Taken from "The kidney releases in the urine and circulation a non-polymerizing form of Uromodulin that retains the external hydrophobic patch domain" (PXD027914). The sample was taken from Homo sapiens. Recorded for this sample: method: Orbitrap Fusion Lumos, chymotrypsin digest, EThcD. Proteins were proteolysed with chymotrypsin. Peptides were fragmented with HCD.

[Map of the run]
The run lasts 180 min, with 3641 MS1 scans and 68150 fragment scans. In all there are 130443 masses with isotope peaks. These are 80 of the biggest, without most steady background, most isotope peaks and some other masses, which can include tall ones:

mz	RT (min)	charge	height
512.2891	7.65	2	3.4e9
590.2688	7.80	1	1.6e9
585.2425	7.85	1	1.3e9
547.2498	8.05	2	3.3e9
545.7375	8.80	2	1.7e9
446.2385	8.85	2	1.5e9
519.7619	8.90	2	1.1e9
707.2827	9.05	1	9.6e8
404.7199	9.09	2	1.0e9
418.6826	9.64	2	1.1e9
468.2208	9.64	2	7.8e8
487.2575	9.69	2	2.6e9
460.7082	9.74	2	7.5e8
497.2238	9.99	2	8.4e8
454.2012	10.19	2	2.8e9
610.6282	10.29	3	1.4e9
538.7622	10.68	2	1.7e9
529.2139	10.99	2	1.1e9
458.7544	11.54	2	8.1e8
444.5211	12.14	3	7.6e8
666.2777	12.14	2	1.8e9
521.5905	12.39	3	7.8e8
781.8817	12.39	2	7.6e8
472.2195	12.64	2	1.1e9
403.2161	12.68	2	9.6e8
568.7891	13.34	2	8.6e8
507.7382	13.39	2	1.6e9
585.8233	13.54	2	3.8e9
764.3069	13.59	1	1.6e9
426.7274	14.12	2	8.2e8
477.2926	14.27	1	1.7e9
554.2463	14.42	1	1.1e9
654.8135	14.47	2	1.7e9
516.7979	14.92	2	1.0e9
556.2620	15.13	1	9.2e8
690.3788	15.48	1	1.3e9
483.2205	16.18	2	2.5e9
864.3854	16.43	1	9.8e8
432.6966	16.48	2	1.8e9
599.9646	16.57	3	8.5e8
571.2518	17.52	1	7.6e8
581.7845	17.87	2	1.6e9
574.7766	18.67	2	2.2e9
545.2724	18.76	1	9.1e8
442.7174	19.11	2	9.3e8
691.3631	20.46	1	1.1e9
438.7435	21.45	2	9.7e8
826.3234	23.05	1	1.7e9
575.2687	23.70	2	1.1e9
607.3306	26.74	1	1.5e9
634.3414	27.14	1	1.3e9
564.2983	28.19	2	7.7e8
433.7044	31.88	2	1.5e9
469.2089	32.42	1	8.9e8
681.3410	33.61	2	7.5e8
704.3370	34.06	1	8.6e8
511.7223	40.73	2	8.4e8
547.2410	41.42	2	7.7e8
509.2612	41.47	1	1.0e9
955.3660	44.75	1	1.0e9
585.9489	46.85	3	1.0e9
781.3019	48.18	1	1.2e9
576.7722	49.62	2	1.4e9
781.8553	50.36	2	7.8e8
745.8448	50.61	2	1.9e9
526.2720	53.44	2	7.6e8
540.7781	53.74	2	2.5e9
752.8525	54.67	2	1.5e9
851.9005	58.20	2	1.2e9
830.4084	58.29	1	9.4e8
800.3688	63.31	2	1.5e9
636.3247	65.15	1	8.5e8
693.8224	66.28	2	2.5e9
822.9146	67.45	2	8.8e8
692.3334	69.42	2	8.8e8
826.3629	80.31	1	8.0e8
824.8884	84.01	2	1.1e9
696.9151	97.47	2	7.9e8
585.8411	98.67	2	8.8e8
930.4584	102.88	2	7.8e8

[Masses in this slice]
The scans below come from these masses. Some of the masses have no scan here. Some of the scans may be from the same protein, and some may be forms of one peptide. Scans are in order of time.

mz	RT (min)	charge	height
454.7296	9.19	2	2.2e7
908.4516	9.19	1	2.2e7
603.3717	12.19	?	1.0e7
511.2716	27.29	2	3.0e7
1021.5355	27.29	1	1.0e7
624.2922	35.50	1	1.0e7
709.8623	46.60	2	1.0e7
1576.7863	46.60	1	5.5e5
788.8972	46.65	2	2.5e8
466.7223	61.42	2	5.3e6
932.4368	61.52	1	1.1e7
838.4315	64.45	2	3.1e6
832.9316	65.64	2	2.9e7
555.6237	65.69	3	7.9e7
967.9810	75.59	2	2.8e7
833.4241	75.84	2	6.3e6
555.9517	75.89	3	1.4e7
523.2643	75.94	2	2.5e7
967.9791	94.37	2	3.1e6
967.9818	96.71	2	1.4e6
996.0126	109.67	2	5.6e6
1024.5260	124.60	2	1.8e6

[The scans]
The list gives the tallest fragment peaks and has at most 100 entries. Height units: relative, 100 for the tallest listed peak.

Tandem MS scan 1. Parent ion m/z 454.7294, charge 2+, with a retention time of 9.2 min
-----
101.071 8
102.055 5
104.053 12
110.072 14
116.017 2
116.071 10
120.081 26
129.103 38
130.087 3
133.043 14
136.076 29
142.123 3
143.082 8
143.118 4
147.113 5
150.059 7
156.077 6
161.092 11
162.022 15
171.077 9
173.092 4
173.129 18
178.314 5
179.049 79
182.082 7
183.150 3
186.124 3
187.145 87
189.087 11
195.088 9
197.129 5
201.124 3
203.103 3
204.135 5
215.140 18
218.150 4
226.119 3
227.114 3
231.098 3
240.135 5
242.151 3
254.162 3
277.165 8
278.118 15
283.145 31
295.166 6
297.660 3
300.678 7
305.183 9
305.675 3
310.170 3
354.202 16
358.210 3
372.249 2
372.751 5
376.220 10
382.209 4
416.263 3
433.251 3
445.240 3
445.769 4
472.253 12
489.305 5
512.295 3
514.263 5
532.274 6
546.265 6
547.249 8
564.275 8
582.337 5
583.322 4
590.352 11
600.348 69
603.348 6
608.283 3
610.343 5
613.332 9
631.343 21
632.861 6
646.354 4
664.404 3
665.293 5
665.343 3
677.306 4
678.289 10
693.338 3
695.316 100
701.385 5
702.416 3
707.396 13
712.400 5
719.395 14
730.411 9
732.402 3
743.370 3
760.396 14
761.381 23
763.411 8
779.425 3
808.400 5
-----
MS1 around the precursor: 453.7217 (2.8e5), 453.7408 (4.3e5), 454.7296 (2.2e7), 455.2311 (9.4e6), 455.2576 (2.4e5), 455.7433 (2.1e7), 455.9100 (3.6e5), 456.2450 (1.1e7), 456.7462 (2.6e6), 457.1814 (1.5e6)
Peptide call: KSGTASVVC(cam) - very likely
Protein: Immunoglobulin kappa light chain (P0DOX7) (or a close relative)
Annotation: 133.043 (Imm-C(cam)), 179.049 (y1), 278.118 (y2), 445.240 (b5), 514.263 (b6-H2O), 532.274 (b6), 603.348 (a7), 613.332 (b7-H2O), 631.343 (b7), 702.416 (a8), 712.400 (b8-H2O), 730.411 (b8)

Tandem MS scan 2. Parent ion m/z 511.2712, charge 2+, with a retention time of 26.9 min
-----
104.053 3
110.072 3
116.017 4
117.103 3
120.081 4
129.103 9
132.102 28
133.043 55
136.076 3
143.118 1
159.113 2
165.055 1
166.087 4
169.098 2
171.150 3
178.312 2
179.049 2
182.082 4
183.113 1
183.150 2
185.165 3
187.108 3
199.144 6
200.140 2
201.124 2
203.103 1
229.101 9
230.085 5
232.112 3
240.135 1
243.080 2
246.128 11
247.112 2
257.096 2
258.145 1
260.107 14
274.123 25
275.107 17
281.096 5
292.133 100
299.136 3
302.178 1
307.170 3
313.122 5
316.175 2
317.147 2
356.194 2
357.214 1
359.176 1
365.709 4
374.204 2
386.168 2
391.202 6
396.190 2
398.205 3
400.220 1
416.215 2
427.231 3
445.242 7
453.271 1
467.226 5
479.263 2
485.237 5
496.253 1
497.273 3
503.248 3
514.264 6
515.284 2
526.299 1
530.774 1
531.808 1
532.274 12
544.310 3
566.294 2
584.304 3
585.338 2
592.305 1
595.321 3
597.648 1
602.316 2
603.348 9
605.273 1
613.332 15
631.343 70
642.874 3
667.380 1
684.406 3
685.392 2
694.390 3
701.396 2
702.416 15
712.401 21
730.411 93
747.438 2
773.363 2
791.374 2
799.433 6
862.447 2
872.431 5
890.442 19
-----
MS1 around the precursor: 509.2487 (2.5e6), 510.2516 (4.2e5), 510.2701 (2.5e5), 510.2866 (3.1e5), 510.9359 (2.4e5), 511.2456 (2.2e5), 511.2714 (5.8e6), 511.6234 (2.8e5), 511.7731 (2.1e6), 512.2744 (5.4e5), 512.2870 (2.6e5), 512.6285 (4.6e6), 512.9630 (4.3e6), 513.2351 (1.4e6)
Against scan 1, the neutral mass is about 113.08 Da heavier. Shared peaks include scan 1's b5, b6, b7 and b8. Shifted by that mass: scan 1's y1 to 292.133 (y2 here), y2 to 391.202 (y3 here).
Peptide call: KSGTASVVC(cam)L - very likely
Protein: Immunoglobulin kappa light chain (P0DOX7) (or a close relative)
Annotation: 132.102 (y1), 133.043 (Imm-C(cam)), 159.113 (internal-SV-CO), 169.098 (internal-SV-H2O), 171.150 (internal-VV-CO), 187.108 (internal-SV), 199.144 (internal-VV), 232.112 (internal-VC(cam)-CO), 240.135 (internal-ASV-H2O), 258.145 (internal-ASV), 260.107 (internal-VC(cam)), 274.123 (y2-H2O), 292.133 (y2), 307.170 (b7-H2O 2+), 316.175 (b7 2+), 317.147 (internal-SGTA), 356.194 (b4-H2O), 357.214 (internal-ASVV), 359.176 (internal-VVC(cam)), 365.709 (b8 2+), 374.204 (b4), 391.202 (y3), 427.231 (b5-H2O), 445.242 (b5), 514.264 (b6-H2O), 532.274 (b6), 603.348 (a7), 613.332 (b7-H2O), 631.343 (b7), 702.416 (a8), 712.401 (b8-H2O), 730.411 (b8), 862.447 (a9), 872.431 (b9-H2O), 890.442 (b9)

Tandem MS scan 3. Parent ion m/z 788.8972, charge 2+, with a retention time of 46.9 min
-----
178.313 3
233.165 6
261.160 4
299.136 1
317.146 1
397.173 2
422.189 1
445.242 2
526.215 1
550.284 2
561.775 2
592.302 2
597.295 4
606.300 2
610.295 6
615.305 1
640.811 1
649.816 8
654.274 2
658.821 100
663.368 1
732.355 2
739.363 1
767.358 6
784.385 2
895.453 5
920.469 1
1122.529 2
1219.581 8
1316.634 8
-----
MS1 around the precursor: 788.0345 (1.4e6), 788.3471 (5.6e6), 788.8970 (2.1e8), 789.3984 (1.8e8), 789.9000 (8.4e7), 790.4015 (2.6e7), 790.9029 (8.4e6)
Peptide call: IFPPSDEQLKSGTAS - near certain
Protein: Immunoglobulin kappa light chain (P0DOX7) (or a close relative)
Annotation: 233.165 (a2), 261.160 (b2), 317.146 (y4-H2O), 397.173 (internal-PPSD), 422.189 (y5), 526.215 (internal-PPSDE), 550.284 (y6), 610.295 (y12 2+), 649.816 (y13-H2O 2+), 654.274 (internal-PPSDEQ), 658.821 (y13 2+), 663.368 (y7), 732.355 (y14 2+), 920.469 (y9), 1122.529 (y11), 1219.581 (y12), 1316.634 (y13)

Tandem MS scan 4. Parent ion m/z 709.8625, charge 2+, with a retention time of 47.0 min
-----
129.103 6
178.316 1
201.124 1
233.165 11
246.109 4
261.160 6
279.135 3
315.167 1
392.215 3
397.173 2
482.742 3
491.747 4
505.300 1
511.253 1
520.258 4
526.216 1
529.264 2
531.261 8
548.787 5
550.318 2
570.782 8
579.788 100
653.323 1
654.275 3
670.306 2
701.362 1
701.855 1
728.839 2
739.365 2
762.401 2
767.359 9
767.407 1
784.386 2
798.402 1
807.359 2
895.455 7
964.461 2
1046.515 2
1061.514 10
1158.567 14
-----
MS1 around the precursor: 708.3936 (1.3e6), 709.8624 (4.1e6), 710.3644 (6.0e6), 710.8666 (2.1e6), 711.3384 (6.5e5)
Relative to scan 3, the neutral mass is about 158.07 Da lighter. The peaks in common include scan 3's b2. Shifted by that mass: that scan's y6 to 392.215 (y4 here), y7 to 505.300 (y5 here), y9 to 762.401 (y7 here), y11 to 964.461 (y9 here), y12 to 1061.514 (y10 here).
Peptide call: IFPPSDEQLKSGT - near certain
Protein: Immunoglobulin kappa light chain (P0DOX7) (or a close relative)
Annotation: 233.165 (a2), 246.109 (y3-H2O), 261.160 (b2), 392.215 (y4), 397.173 (internal-PPSD), 505.300 (y5), 526.216 (internal-PPSDE), 531.261 (y10 2+), 570.782 (y11-H2O 2+), 579.788 (y11 2+), 653.323 (y12 2+), 654.275 (internal-PPSDEQ), 670.306 (internal-PSDEQL), 762.401 (y7), 964.461 (y9), 1061.514 (y10), 1158.567 (y11)

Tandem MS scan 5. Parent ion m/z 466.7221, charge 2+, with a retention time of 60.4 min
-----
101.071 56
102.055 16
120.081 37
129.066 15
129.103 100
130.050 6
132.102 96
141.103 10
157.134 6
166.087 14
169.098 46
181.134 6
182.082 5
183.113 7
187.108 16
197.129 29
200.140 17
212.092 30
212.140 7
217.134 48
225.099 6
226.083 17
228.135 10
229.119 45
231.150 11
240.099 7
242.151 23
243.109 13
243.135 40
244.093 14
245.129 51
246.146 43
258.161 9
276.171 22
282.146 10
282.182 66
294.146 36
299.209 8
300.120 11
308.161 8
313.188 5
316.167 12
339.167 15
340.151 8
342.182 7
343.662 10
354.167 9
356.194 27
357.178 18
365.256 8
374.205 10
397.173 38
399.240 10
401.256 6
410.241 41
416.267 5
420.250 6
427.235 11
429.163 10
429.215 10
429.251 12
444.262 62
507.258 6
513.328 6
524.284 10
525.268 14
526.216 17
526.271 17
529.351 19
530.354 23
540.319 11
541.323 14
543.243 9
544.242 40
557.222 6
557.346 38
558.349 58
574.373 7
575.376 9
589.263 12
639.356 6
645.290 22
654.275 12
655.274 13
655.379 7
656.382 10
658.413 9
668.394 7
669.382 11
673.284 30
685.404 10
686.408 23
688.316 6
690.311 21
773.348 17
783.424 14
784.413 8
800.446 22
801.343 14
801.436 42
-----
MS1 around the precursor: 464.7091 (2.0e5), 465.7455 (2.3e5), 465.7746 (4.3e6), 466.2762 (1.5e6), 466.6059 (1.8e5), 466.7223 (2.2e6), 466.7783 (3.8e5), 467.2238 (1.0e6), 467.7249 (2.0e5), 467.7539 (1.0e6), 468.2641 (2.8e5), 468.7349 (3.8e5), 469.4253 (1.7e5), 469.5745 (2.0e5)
Peptide call: FPPSDEQL - near certain
Protein: Immunoglobulin kappa light chain (P0DOX7) (or a close relative)
Annotation: 101.071 (Imm-Q), 102.055 (Imm-E), 120.081 (Imm-F), 132.102 (y1), 217.134 (a2), 242.151 (y2-H2O), 243.135 (y2-NH3), 245.129 (b2), 342.182 (b3), 429.215 (b4), 544.242 (b5), 645.290 (a6), 655.274 (b6-H2O), 673.284 (b6), 688.316 (y6), 773.348 (a7), 801.343 (b7)

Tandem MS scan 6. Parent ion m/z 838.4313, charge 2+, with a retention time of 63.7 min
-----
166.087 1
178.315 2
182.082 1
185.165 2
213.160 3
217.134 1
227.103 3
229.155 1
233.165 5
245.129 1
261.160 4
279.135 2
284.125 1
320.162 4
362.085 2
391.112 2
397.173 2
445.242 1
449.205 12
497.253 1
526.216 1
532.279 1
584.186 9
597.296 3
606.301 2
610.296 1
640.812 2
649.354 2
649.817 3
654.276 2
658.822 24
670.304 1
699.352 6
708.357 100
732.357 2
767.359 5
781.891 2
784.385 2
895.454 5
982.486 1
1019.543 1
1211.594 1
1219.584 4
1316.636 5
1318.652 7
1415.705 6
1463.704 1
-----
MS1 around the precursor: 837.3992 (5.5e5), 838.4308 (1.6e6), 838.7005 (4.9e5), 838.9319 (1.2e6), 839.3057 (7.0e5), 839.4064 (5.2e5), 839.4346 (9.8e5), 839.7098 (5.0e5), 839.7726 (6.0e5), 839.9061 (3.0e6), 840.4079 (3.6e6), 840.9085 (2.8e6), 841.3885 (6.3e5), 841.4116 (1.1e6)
Relative to scan 3, this peptide measures about 99.07 Da heavier. Recurring here: that scan's b2. Moved by the same mass, divided by the ion's charge: that scan's y6 to 649.354 (y7 here), y9 to 1019.543 (y10 here), y12 to 1318.652 (y13 here), y13 to 1415.705 (y14 here), y13 2+ to 708.357 (y14 2+ here).
Peptide call: IFPPSDEQLKSGTASV - very likely
Protein: Immunoglobulin kappa light chain (P0DOX7) (or a close relative)
Annotation: 217.134 (internal-FP-CO), 233.165 (a2), 245.129 (internal-FP), 261.160 (b2), 397.173 (internal-PPSD), 526.216 (internal-PPSDE), 649.354 (y7), 654.276 (internal-PPSDEQ), 670.304 (internal-PSDEQL), 699.352 (y14-H2O 2+), 708.357 (y14 2+), 781.891 (y15 2+), 1019.543 (y10), 1318.652 (y13), 1415.705 (y14)

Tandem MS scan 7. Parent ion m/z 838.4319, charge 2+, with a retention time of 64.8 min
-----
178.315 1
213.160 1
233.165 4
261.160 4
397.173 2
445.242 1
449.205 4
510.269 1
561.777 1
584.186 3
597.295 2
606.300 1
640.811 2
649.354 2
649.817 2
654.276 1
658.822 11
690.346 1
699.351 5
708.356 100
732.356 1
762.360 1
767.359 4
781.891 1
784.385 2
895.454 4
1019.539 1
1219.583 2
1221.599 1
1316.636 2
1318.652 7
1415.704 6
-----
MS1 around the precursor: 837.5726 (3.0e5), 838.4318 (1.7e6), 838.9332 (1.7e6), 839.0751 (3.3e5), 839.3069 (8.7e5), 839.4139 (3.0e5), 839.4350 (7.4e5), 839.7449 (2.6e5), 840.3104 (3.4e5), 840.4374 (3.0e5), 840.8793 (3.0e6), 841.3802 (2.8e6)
Same precursor as scan 6. Shared peaks include that scan's b2, y7, y10, y13, y14, y14 2+ and y15 2+.
Peptide call: IFPPSDEQLKSGTASV - very likely
Protein: Immunoglobulin kappa light chain (P0DOX7) (or a close relative)
Annotation: 233.165 (a2), 261.160 (b2), 397.173 (internal-PPSD), 510.269 (y10 2+), 649.354 (y7), 654.276 (internal-PPSDEQ), 699.351 (y14-H2O 2+), 708.356 (y14 2+), 781.891 (y15 2+), 1019.539 (y10), 1221.599 (y12), 1318.652 (y13), 1415.704 (y14)

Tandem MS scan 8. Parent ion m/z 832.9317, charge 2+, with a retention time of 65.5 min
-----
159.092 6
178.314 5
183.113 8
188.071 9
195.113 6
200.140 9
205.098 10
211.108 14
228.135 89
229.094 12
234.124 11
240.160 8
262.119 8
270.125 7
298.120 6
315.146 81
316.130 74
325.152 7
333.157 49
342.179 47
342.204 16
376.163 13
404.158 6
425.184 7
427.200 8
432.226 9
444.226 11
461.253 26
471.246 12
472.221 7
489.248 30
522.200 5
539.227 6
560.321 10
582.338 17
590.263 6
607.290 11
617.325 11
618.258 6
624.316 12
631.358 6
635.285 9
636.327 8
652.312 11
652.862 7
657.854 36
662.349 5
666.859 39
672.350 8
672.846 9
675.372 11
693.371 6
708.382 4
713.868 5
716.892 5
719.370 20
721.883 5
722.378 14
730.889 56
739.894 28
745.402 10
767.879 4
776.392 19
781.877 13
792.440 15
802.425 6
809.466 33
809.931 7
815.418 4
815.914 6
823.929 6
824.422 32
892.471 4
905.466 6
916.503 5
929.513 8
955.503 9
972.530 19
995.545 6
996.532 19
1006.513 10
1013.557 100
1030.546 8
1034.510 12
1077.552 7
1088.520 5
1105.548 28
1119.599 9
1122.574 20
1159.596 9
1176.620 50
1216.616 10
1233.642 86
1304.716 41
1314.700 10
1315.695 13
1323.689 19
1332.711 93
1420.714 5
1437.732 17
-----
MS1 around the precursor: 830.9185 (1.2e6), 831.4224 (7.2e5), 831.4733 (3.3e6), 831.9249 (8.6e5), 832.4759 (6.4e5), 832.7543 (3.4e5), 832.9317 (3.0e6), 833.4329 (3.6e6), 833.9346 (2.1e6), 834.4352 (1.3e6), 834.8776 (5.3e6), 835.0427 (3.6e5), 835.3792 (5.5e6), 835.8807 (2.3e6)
Peptide call: LNNFYPREAKVQW - near certain
Protein: Immunoglobulin kappa light chain (P0DOX7) (or a close relative)
Annotation: 159.092 (Imm-W), 200.140 (a2), 205.098 (y1), 211.108 (b2-NH3), 228.135 (b2), 229.094 (internal-NN), 234.124 (internal-NF-CO), 262.119 (internal-NF), 315.146 (y2-H2O), 316.130 (y2-NH3), 325.152 (b3-NH3), 333.157 (y2), 342.179 (b3), 376.163 (internal-NNF), 425.184 (internal-NFY), 432.226 (y3), 461.253 (a4), 472.221 (b4-NH3), 489.248 (b4), 539.227 (internal-NNFY), 560.321 (y4), 582.338 (internal-PREAK), 617.325 (b10 2+), 624.316 (a5), 631.358 (y5), 635.285 (b5-NH3), 652.312 (b5), 657.854 (b11-H2O 2+), 662.349 (y10 2+), 666.859 (b11 2+), 719.370 (y11 2+), 721.883 (b12-H2O 2+), 722.378 (b12-NH3 2+), 730.889 (b12 2+), 767.879 (y12-NH3 2+), 776.392 (y12 2+), 823.929 (precursor-H2O 2+), 824.422 (precursor-NH3 2+), 905.466 (b7), 916.503 (y7), 995.545 (y8-H2O), 996.532 (y8-NH3), 1006.513 (a8), 1013.557 (y8), 1034.510 (b8), 1077.552 (a9), 1088.520 (b9-NH3), 1105.548 (b9), 1159.596 (y9-NH3), 1176.620 (y9), 1216.616 (b10-NH3), 1233.642 (b10), 1304.716 (a11), 1314.700 (b11-H2O), 1315.695 (b11-NH3), 1323.689 (y10), 1332.711 (b11), 1420.714 (y11-NH3), 1437.732 (y11)

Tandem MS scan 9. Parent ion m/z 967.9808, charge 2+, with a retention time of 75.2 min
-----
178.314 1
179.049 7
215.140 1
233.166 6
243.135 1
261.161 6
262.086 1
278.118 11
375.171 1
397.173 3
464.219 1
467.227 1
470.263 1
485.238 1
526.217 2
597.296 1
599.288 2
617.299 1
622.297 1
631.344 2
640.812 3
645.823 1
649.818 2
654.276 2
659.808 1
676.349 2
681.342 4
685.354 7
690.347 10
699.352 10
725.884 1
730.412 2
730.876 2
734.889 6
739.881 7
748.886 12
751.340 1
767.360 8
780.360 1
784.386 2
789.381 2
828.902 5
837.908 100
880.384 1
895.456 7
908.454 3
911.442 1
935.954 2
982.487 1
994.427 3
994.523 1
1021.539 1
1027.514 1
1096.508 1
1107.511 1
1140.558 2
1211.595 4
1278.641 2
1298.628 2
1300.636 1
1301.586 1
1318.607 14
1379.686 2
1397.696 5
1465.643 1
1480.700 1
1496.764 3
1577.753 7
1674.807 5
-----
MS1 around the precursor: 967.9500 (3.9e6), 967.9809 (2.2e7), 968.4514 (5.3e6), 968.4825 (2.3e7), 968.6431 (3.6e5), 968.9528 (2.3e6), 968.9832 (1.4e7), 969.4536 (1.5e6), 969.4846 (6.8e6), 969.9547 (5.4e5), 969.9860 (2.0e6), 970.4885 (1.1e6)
Compared with scan 7, the neutral mass is about 259.10 Da heavier. The peaks in common include that scan's b2. Moved by the same mass: scan 7's y7 to 908.454 (y9 here), y10 to 1278.641 (y12 here), y12 to 1480.700 (y14 here), y13 to 1577.753 (y15 here), y14 to 1674.807 (y16 here).
Peptide call: IFPPSDEQLKSGTASVVC(cam) - near certain
Protein: Immunoglobulin kappa light chain (P0DOX7) (or a close relative)
Annotation: 179.049 (y1), 233.166 (a2), 261.161 (b2), 278.118 (y2), 397.173 (internal-PPSD), 464.219 (y4), 526.217 (internal-PPSDE), 654.276 (internal-PPSDEQ), 780.360 (y8), 789.381 (y15 2+), 828.902 (y16-H2O 2+), 837.908 (y16 2+), 908.454 (y9), 911.442 (y17 2+), 1021.539 (y10), 1027.514 (b9), 1278.641 (y12), 1480.700 (y14), 1577.753 (y15), 1674.807 (y16)

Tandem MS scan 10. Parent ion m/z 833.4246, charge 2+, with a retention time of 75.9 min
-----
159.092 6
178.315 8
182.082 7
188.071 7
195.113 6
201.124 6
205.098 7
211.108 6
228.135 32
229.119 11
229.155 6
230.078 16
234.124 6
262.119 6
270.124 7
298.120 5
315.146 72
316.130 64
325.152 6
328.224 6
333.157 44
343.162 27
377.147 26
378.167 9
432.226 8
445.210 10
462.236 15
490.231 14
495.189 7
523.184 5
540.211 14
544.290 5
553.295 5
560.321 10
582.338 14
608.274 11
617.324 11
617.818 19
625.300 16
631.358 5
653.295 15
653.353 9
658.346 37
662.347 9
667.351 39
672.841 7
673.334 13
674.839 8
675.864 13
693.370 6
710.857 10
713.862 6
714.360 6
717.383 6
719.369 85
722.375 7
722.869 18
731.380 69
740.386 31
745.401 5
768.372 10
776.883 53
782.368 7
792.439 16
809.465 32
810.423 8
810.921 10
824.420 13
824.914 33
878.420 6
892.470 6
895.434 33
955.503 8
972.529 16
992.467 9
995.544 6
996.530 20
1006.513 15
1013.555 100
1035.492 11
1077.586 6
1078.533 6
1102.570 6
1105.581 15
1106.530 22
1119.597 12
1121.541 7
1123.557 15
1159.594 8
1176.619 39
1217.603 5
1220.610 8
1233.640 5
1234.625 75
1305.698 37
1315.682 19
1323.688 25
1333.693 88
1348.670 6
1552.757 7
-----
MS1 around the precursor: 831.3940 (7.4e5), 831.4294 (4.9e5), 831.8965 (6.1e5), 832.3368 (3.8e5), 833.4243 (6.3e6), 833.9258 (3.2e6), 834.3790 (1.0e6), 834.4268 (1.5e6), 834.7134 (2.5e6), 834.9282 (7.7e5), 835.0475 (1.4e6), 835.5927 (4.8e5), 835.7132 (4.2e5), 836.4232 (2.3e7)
Relative to scan 8, the neutral mass is about 0.99 Da heavier. Recurring here: that scan's y3, y4, y5, y8, y9, y10, y10 2+ and y11 2+. Shifted by that mass: that scan's b2 to 229.119, b3 to 343.162, b4 to 490.231, b5 to 653.295, b8 to 1035.492.
Peptide call: LN(deam)NFYPREAKVQW - very likely; or LNN(deam)FYPREAKVQW - long shot
Positional isomers that this scan does not fully resolve.
Protein: Immunoglobulin kappa light chain (P0DOX7) (or a close relative)
Annotation for the leading candidate: 159.092 (Imm-W), 201.124 (a2), 205.098 (y1), 211.108 (b2-H2O), 228.135 (internal-VQ), 229.119 (b2), 230.078 (internal-N(deam)N), 234.124 (internal-NF-CO), 262.119 (internal-NF), 315.146 (y2-H2O), 316.130 (y2-NH3), 325.152 (b3-H2O), 333.157 (y2), 343.162 (b3), 377.147 (internal-N(deam)NF), 432.226 (y3), 462.236 (a4), 490.231 (b4), 540.211 (internal-N(deam)NFY), 560.321 (y4), 582.338 (internal-PREAK), 617.818 (b10 2+), 625.300 (a5), 631.358 (y5), 653.295 (b5), 658.346 (b11-H2O 2+), 662.347 (y10 2+), 667.351 (b11 2+), 710.857 (y11-NH3 2+), 719.369 (y11 2+), 722.375 (b12-H2O 2+), 722.869 (b12-NH3 2+), 731.380 (b12 2+), 768.372 (y12-NH3 2+), 776.883 (y12 2+), 824.420 (precursor-H2O 2+), 824.914 (precursor-NH3 2+), 995.544 (y8-H2O), 996.530 (y8-NH3), 1013.555 (y8), 1035.492 (b8), 1078.533 (a9), 1106.530 (b9), 1159.594 (y9-NH3), 1176.619 (y9), 1217.603 (b10-NH3), 1234.625 (b10), 1305.698 (a11), 1315.682 (b11-H2O), 1323.688 (y10), 1333.693 (b11), 1552.757 (y12)

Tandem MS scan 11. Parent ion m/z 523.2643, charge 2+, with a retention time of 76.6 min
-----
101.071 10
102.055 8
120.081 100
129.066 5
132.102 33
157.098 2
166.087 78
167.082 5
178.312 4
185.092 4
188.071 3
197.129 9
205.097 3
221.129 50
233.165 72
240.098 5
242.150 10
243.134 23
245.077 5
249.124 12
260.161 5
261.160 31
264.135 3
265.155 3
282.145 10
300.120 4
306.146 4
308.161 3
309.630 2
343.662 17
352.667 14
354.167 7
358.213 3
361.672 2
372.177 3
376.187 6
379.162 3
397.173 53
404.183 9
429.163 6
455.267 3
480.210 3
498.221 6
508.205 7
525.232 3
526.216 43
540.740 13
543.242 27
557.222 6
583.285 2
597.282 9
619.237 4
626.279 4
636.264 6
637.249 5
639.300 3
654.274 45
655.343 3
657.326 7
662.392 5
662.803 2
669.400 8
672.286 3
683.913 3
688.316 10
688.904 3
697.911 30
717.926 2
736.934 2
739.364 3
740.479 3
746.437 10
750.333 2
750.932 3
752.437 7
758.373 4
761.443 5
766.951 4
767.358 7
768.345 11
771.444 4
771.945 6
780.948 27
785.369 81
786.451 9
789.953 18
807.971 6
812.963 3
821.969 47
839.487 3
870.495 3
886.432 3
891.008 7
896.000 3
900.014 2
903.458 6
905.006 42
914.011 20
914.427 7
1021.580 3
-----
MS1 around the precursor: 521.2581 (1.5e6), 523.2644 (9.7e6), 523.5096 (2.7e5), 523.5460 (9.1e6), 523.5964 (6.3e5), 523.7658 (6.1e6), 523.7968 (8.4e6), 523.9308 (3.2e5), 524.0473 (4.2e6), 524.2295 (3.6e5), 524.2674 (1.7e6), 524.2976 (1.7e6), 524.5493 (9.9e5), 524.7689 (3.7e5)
Relative to scan 5, this peptide measures about 113.08 Da heavier. Recurring here: scan 5's y1 and y6. Shifted by that mass: scan 5's b2 to 358.213 (b3 here), b3 to 455.267 (b4 here), b5 to 657.326 (b6 here), b7 to 914.427 (b8 here).
Peptide call: IFPPSDEQL - near certain
Protein: Immunoglobulin kappa light chain (P0DOX7) (or a close relative)
Annotation: 101.071 (Imm-Q), 102.055 (Imm-E), 120.081 (Imm-F), 132.102 (y1), 233.165 (a2), 242.150 (y2-H2O), 243.134 (y2-NH3), 260.161 (y2), 261.160 (b2), 264.135 (internal-PPS-H2O), 282.145 (internal-PPS), 300.120 (internal-PSD), 358.213 (b3), 372.177 (y3-NH3), 397.173 (internal-PPSD), 429.163 (internal-PSDE), 455.267 (b4), 526.216 (internal-PPSDE), 557.222 (internal-PSDEQ), 654.274 (internal-PPSDEQ), 657.326 (b6), 688.316 (y6), 767.358 (y7-H2O), 785.369 (y7), 886.432 (a8), 914.427 (b8)

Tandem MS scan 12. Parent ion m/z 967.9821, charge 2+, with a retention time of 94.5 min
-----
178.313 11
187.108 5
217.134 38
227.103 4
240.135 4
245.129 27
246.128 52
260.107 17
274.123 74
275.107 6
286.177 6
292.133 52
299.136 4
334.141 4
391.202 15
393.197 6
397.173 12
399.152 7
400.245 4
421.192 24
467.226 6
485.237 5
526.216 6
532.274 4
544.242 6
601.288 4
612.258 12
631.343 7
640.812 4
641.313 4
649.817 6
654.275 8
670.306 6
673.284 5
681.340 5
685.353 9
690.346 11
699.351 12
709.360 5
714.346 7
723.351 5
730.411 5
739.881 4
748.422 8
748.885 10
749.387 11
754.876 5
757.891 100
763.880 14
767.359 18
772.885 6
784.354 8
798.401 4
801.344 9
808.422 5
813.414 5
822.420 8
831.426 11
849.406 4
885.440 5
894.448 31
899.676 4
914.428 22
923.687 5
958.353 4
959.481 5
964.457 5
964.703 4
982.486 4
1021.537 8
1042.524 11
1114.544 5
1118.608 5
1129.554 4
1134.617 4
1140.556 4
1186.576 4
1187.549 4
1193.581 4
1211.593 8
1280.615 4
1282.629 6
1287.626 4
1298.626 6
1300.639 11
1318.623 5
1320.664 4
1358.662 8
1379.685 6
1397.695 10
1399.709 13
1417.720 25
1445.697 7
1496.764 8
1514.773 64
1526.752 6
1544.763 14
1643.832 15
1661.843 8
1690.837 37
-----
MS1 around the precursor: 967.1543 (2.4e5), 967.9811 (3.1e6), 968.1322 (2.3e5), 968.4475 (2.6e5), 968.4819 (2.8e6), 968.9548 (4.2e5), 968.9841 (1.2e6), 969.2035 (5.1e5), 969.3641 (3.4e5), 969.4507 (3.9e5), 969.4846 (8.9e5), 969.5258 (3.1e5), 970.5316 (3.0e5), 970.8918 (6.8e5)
Against scan 2, this peptide measures about 913.42 Da heavier. The peaks in common include that scan's y2 and y3. Shifted by that mass, divided by the ion's charge: that scan's b4 to 1287.626 (b12 here), b5 to 1358.662 (b13 here), b6 to 1445.697 (b14 here), b7 to 1544.763 (b15 here), b7 2+ to 772.885 (b15 2+ here).
Peptide call: FPPSDEQLKSGTASVVC(cam)L - near certain
Protein: Immunoglobulin kappa light chain (P0DOX7) (or a close relative)
Annotation: 217.134 (a2), 245.129 (b2), 274.123 (y2-H2O), 286.177 (internal-SVV), 292.133 (y2), 391.202 (y3), 397.173 (internal-PPSD), 526.216 (internal-PPSDE), 544.242 (b5), 654.275 (internal-PPSDEQ), 670.306 (internal-PSDEQL), 673.284 (b6), 714.346 (b14-H2O 2+), 723.351 (b14 2+), 749.387 (y7), 763.880 (b15-H2O 2+), 772.885 (b15 2+), 801.344 (b7), 813.414 (b16-H2O 2+), 822.420 (b16 2+), 885.440 (y17-H2O 2+), 894.448 (y17 2+), 914.428 (b8), 1021.537 (y10), 1042.524 (b9), 1129.554 (b10), 1134.617 (y11), 1186.576 (b11), 1287.626 (b12), 1358.662 (b13), 1445.697 (b14), 1526.752 (b15-H2O), 1544.763 (b15), 1643.832 (b16), 1690.837 (y16)

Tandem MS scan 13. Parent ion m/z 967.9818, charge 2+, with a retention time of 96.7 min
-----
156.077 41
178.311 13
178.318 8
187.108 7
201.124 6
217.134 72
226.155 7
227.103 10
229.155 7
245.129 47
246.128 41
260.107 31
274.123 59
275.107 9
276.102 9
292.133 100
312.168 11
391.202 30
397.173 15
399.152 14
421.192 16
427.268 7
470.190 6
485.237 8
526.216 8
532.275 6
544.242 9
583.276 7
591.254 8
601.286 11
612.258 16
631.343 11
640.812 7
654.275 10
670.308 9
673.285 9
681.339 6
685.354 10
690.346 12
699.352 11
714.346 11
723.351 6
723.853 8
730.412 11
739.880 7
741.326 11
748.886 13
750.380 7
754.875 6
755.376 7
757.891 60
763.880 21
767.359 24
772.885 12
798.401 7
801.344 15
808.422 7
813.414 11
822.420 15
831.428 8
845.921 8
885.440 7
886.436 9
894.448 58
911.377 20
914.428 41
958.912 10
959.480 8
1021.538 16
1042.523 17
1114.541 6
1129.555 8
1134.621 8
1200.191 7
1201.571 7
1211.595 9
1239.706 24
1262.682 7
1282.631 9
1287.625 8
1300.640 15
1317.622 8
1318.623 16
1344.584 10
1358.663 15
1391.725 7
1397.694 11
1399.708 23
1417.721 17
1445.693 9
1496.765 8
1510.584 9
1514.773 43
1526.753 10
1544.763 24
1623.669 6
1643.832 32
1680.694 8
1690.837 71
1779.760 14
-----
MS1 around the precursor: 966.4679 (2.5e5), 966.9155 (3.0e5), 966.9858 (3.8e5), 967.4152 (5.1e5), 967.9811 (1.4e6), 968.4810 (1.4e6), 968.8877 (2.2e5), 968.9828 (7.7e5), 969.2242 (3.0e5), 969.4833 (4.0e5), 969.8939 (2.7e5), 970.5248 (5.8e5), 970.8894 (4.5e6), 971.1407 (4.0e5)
The same precursor as scan 12, but 2 min later. Recurring here: scan 12's b16, b16 2+, y2, y3, y10, y11, y16 and y17 2+.
Peptide call: FPPSDEQLKSGTASVVC(cam)L - near certain
Protein: Immunoglobulin kappa light chain (P0DOX7) (or a close relative)
Annotation: 187.108 (internal-SV), 217.134 (a2), 245.129 (b2), 260.107 (internal-VC(cam)), 274.123 (y2-H2O), 292.133 (y2), 391.202 (y3), 397.173 (internal-PPSD), 526.216 (internal-PPSDE), 544.242 (b5), 654.275 (internal-PPSDEQ), 670.308 (internal-PSDEQL), 673.285 (b6), 714.346 (b14-H2O 2+), 723.351 (b14 2+), 723.853 (b14 2+ M+1), 763.880 (b15-H2O 2+), 772.885 (b15 2+), 801.344 (b7), 813.414 (b16-H2O 2+), 822.420 (b16 2+), 845.921 (y16 2+), 885.440 (y17-H2O 2+), 886.436 (a8), 894.448 (y17 2+), 914.428 (b8), 1021.538 (y10), 1042.523 (b9), 1129.555 (b10), 1134.621 (y11), 1262.682 (y12), 1287.625 (b12), 1358.663 (b13), 1391.725 (y13), 1445.693 (b14), 1526.753 (b15-H2O), 1544.763 (b15), 1643.832 (b16), 1690.837 (y16)

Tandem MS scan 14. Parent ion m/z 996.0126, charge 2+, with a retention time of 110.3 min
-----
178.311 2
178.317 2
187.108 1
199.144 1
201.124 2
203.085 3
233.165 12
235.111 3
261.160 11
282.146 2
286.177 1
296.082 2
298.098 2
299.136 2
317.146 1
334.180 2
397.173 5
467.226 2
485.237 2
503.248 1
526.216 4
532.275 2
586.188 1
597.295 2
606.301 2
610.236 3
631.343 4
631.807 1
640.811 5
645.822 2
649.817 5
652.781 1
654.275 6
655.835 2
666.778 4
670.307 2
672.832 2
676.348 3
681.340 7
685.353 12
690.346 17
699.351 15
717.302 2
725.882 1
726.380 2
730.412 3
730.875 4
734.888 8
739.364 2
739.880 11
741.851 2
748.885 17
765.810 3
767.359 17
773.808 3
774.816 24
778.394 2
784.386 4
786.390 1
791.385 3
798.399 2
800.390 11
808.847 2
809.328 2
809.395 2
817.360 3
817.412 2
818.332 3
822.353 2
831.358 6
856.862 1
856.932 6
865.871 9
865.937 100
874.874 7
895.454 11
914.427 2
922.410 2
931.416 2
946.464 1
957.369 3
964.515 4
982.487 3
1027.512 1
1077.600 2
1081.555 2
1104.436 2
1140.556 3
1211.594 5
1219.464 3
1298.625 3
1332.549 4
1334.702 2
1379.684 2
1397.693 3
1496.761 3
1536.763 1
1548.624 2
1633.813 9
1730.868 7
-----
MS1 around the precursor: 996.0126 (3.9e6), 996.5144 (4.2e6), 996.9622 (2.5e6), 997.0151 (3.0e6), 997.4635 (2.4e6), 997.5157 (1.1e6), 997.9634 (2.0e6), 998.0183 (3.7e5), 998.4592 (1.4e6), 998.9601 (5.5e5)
Against scan 9, this peptide measures about 56.06 Da heavier. Recurring here: scan 9's b2 and b9. Moved by the same mass: scan 9's y1 to 235.111 (y2 here), y2 to 334.180 (y3 here), y9 to 964.515 (y10 here), y10 to 1077.600 (y11 here), y12 to 1334.702 (y13 here).
Peptide call: IFPPSDEQLKSGTASVVCL - very likely
Protein: Immunoglobulin kappa light chain (P0DOX7) (or a close relative)
Annotation: 233.165 (a2), 235.111 (y2), 261.160 (b2), 282.146 (internal-PPS), 286.177 (internal-SVV), 317.146 (internal-SGTA), 334.180 (y3), 397.173 (internal-PPSD), 526.216 (internal-PPSDE), 654.275 (internal-PPSDEQ), 670.307 (internal-PSDEQL), 817.412 (y16 2+), 856.932 (y17-H2O 2+), 865.937 (y17 2+), 914.427 (b8), 964.515 (y10), 1027.512 (b9), 1077.600 (y11), 1334.702 (y13), 1536.763 (y15), 1633.813 (y16), 1730.868 (y17)

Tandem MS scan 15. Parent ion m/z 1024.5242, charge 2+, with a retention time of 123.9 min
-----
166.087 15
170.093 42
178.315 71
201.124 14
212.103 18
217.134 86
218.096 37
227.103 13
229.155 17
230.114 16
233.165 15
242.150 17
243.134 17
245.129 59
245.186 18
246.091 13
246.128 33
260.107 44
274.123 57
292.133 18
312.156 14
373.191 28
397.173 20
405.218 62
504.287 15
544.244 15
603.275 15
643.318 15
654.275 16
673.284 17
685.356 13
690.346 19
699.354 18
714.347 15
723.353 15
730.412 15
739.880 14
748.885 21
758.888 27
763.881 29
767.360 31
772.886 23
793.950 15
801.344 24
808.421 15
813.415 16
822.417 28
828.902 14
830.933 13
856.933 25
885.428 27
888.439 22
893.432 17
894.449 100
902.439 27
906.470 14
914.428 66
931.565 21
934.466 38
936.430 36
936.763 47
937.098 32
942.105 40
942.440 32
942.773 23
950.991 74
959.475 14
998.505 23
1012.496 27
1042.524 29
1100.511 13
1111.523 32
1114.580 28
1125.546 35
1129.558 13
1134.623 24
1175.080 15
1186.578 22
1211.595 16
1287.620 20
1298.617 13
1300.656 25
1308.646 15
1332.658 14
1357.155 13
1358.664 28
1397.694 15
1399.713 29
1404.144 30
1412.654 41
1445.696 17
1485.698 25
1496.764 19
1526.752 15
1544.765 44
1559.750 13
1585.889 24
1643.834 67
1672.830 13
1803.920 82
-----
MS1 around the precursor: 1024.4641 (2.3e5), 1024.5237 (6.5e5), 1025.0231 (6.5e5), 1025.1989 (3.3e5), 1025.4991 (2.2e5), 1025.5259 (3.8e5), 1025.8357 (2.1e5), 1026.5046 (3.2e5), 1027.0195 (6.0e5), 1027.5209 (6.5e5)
Against scan 12, this peptide measures about 113.08 Da heavier. Shared peaks include scan 12's b12, b13, b14, b14 2+, b15, b15 2+, b16 and b16 2+. Moved by the same mass, divided by the ion's charge: scan 12's y2 to 405.218 (y3 here), y3 to 504.287 (y4 here), y10 to 1134.623 (y11 here), y16 to 1803.920 (y17 here), y17 2+ to 950.991 (y18 2+ here).
Peptide call: FPPSDEQLKSGTASVVC(cam)LL - near certain
Protein: Immunoglobulin kappa light chain (P0DOX7) (or a close relative)
Annotation: 212.103 (internal-GTA-H2O), 217.134 (a2), 230.114 (internal-GTA), 245.129 (b2), 245.186 (y2), 373.191 (internal-VC(cam)L), 397.173 (internal-PPSD), 405.218 (y3), 504.287 (y4), 544.244 (b5), 654.275 (internal-PPSDEQ), 673.284 (b6), 714.347 (b14-H2O 2+), 723.353 (b14 2+), 763.881 (b15-H2O 2+), 772.886 (b15 2+), 801.344 (b7), 813.415 (b16-H2O 2+), 822.417 (b16 2+), 893.432 (b17-H2O 2+), 902.439 (b17 2+), 914.428 (b8), 950.991 (y18 2+), 1042.524 (b9), 1129.558 (b10), 1134.623 (y11), 1186.578 (b11), 1287.620 (b12), 1358.664 (b13), 1445.696 (b14), 1526.752 (b15-H2O), 1544.765 (b15), 1643.834 (b16), 1803.920 (y17)

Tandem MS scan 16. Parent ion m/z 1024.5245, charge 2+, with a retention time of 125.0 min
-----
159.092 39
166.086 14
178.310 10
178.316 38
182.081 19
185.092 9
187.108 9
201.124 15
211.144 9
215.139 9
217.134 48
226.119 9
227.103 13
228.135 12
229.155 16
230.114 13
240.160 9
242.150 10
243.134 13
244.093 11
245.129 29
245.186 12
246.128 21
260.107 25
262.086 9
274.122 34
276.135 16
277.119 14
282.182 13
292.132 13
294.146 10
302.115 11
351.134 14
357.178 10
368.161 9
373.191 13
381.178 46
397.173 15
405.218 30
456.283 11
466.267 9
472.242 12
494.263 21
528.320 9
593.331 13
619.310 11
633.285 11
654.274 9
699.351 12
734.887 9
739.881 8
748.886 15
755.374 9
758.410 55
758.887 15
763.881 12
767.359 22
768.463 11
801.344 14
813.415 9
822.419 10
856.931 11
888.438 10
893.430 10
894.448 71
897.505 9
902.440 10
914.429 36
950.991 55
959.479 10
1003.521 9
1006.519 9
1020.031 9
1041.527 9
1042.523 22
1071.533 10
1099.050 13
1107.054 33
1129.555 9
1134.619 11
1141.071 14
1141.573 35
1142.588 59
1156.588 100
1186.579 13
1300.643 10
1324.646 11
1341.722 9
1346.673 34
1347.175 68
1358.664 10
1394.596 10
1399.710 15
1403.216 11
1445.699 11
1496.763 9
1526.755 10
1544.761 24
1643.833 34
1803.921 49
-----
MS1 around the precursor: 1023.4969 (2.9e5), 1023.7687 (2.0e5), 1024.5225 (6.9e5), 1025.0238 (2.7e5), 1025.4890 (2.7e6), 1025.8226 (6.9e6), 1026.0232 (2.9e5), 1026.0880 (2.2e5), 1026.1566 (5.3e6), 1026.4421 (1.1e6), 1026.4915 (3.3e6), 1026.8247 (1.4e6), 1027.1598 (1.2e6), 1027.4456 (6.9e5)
Same precursor as scan 15. Recurring here: that scan's b16, b16 2+, b17 2+, y2, y3, y11, y17 and y18 2+.
Peptide call: FPPSDEQLKSGTASVVC(cam)LL - near certain
Protein: Immunoglobulin kappa light chain (P0DOX7) (or a close relative)
Annotation: 217.134 (a2), 230.114 (internal-GTA), 245.129 (b2), 245.186 (y2), 373.191 (internal-VC(cam)L), 397.173 (internal-PPSD), 405.218 (y3), 654.274 (internal-PPSDEQ), 763.881 (b15-H2O 2+), 801.344 (b7), 813.415 (b16-H2O 2+), 822.419 (b16 2+), 893.430 (b17-H2O 2+), 902.440 (b17 2+), 914.429 (b8), 950.991 (y18 2+), 1006.519 (y10), 1042.523 (b9), 1129.555 (b10), 1134.619 (y11), 1186.579 (b11), 1358.664 (b13), 1445.699 (b14), 1526.755 (b15-H2O), 1544.761 (b15), 1643.833 (b16), 1803.921 (y17)

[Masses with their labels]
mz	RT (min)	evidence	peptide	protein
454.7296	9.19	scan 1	KSGTASVVC(cam)	Immunoglobulin kappa light chain (P0DOX7) (or a close relative)
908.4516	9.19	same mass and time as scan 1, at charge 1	KSGTASVVC(cam)	Immunoglobulin kappa light chain (P0DOX7) (or a close relative)
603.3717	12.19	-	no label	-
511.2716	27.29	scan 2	KSGTASVVC(cam)L	Immunoglobulin kappa light chain (P0DOX7) (or a close relative)
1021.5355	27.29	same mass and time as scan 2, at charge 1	KSGTASVVC(cam)L	Immunoglobulin kappa light chain (P0DOX7) (or a close relative)
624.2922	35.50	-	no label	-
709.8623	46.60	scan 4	IFPPSDEQLKSGT	Immunoglobulin kappa light chain (P0DOX7) (or a close relative)
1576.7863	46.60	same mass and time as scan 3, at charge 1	IFPPSDEQLKSGTAS	Immunoglobulin kappa light chain (P0DOX7) (or a close relative)
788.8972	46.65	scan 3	IFPPSDEQLKSGTAS	Immunoglobulin kappa light chain (P0DOX7) (or a close relative)
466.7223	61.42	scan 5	FPPSDEQL	Immunoglobulin kappa light chain (P0DOX7) (or a close relative)
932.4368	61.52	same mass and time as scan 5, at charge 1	FPPSDEQL	Immunoglobulin kappa light chain (P0DOX7) (or a close relative)
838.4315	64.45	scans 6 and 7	IFPPSDEQLKSGTASV	Immunoglobulin kappa light chain (P0DOX7) (or a close relative)
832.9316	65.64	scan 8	LNNFYPREAKVQW	Immunoglobulin kappa light chain (P0DOX7) (or a close relative)
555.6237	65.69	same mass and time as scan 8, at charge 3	LNNFYPREAKVQW	Immunoglobulin kappa light chain (P0DOX7) (or a close relative)
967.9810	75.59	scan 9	IFPPSDEQLKSGTASVVC(cam)	Immunoglobulin kappa light chain (P0DOX7) (or a close relative)
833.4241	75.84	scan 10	LN(deam)NFYPREAKVQW (site uncertain)	Immunoglobulin kappa light chain (P0DOX7) (or a close relative)
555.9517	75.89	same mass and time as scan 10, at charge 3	LN(deam)NFYPREAKVQW (site uncertain)	Immunoglobulin kappa light chain (P0DOX7) (or a close relative)
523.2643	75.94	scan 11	IFPPSDEQL	Immunoglobulin kappa light chain (P0DOX7) (or a close relative)
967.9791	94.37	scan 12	FPPSDEQLKSGTASVVC(cam)L	Immunoglobulin kappa light chain (P0DOX7) (or a close relative)
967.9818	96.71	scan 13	FPPSDEQLKSGTASVVC(cam)L	Immunoglobulin kappa light chain (P0DOX7) (or a close relative)
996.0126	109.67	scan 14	IFPPSDEQLKSGTASVVCL	Immunoglobulin kappa light chain (P0DOX7) (or a close relative)
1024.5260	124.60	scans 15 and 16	FPPSDEQLKSGTASVVC(cam)LL	Immunoglobulin kappa light chain (P0DOX7) (or a close relative)

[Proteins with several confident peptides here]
- Scans 1, 2, 3, 4, 5, 6, 7, 8, 9, 10, 11, 12, 13, 14, 15 and 16: 12 peptides of Immunoglobulin kappa light chain (P0DOX7). These scans cover residues 117-148 of its 214 residues. Each could also come from a close relative.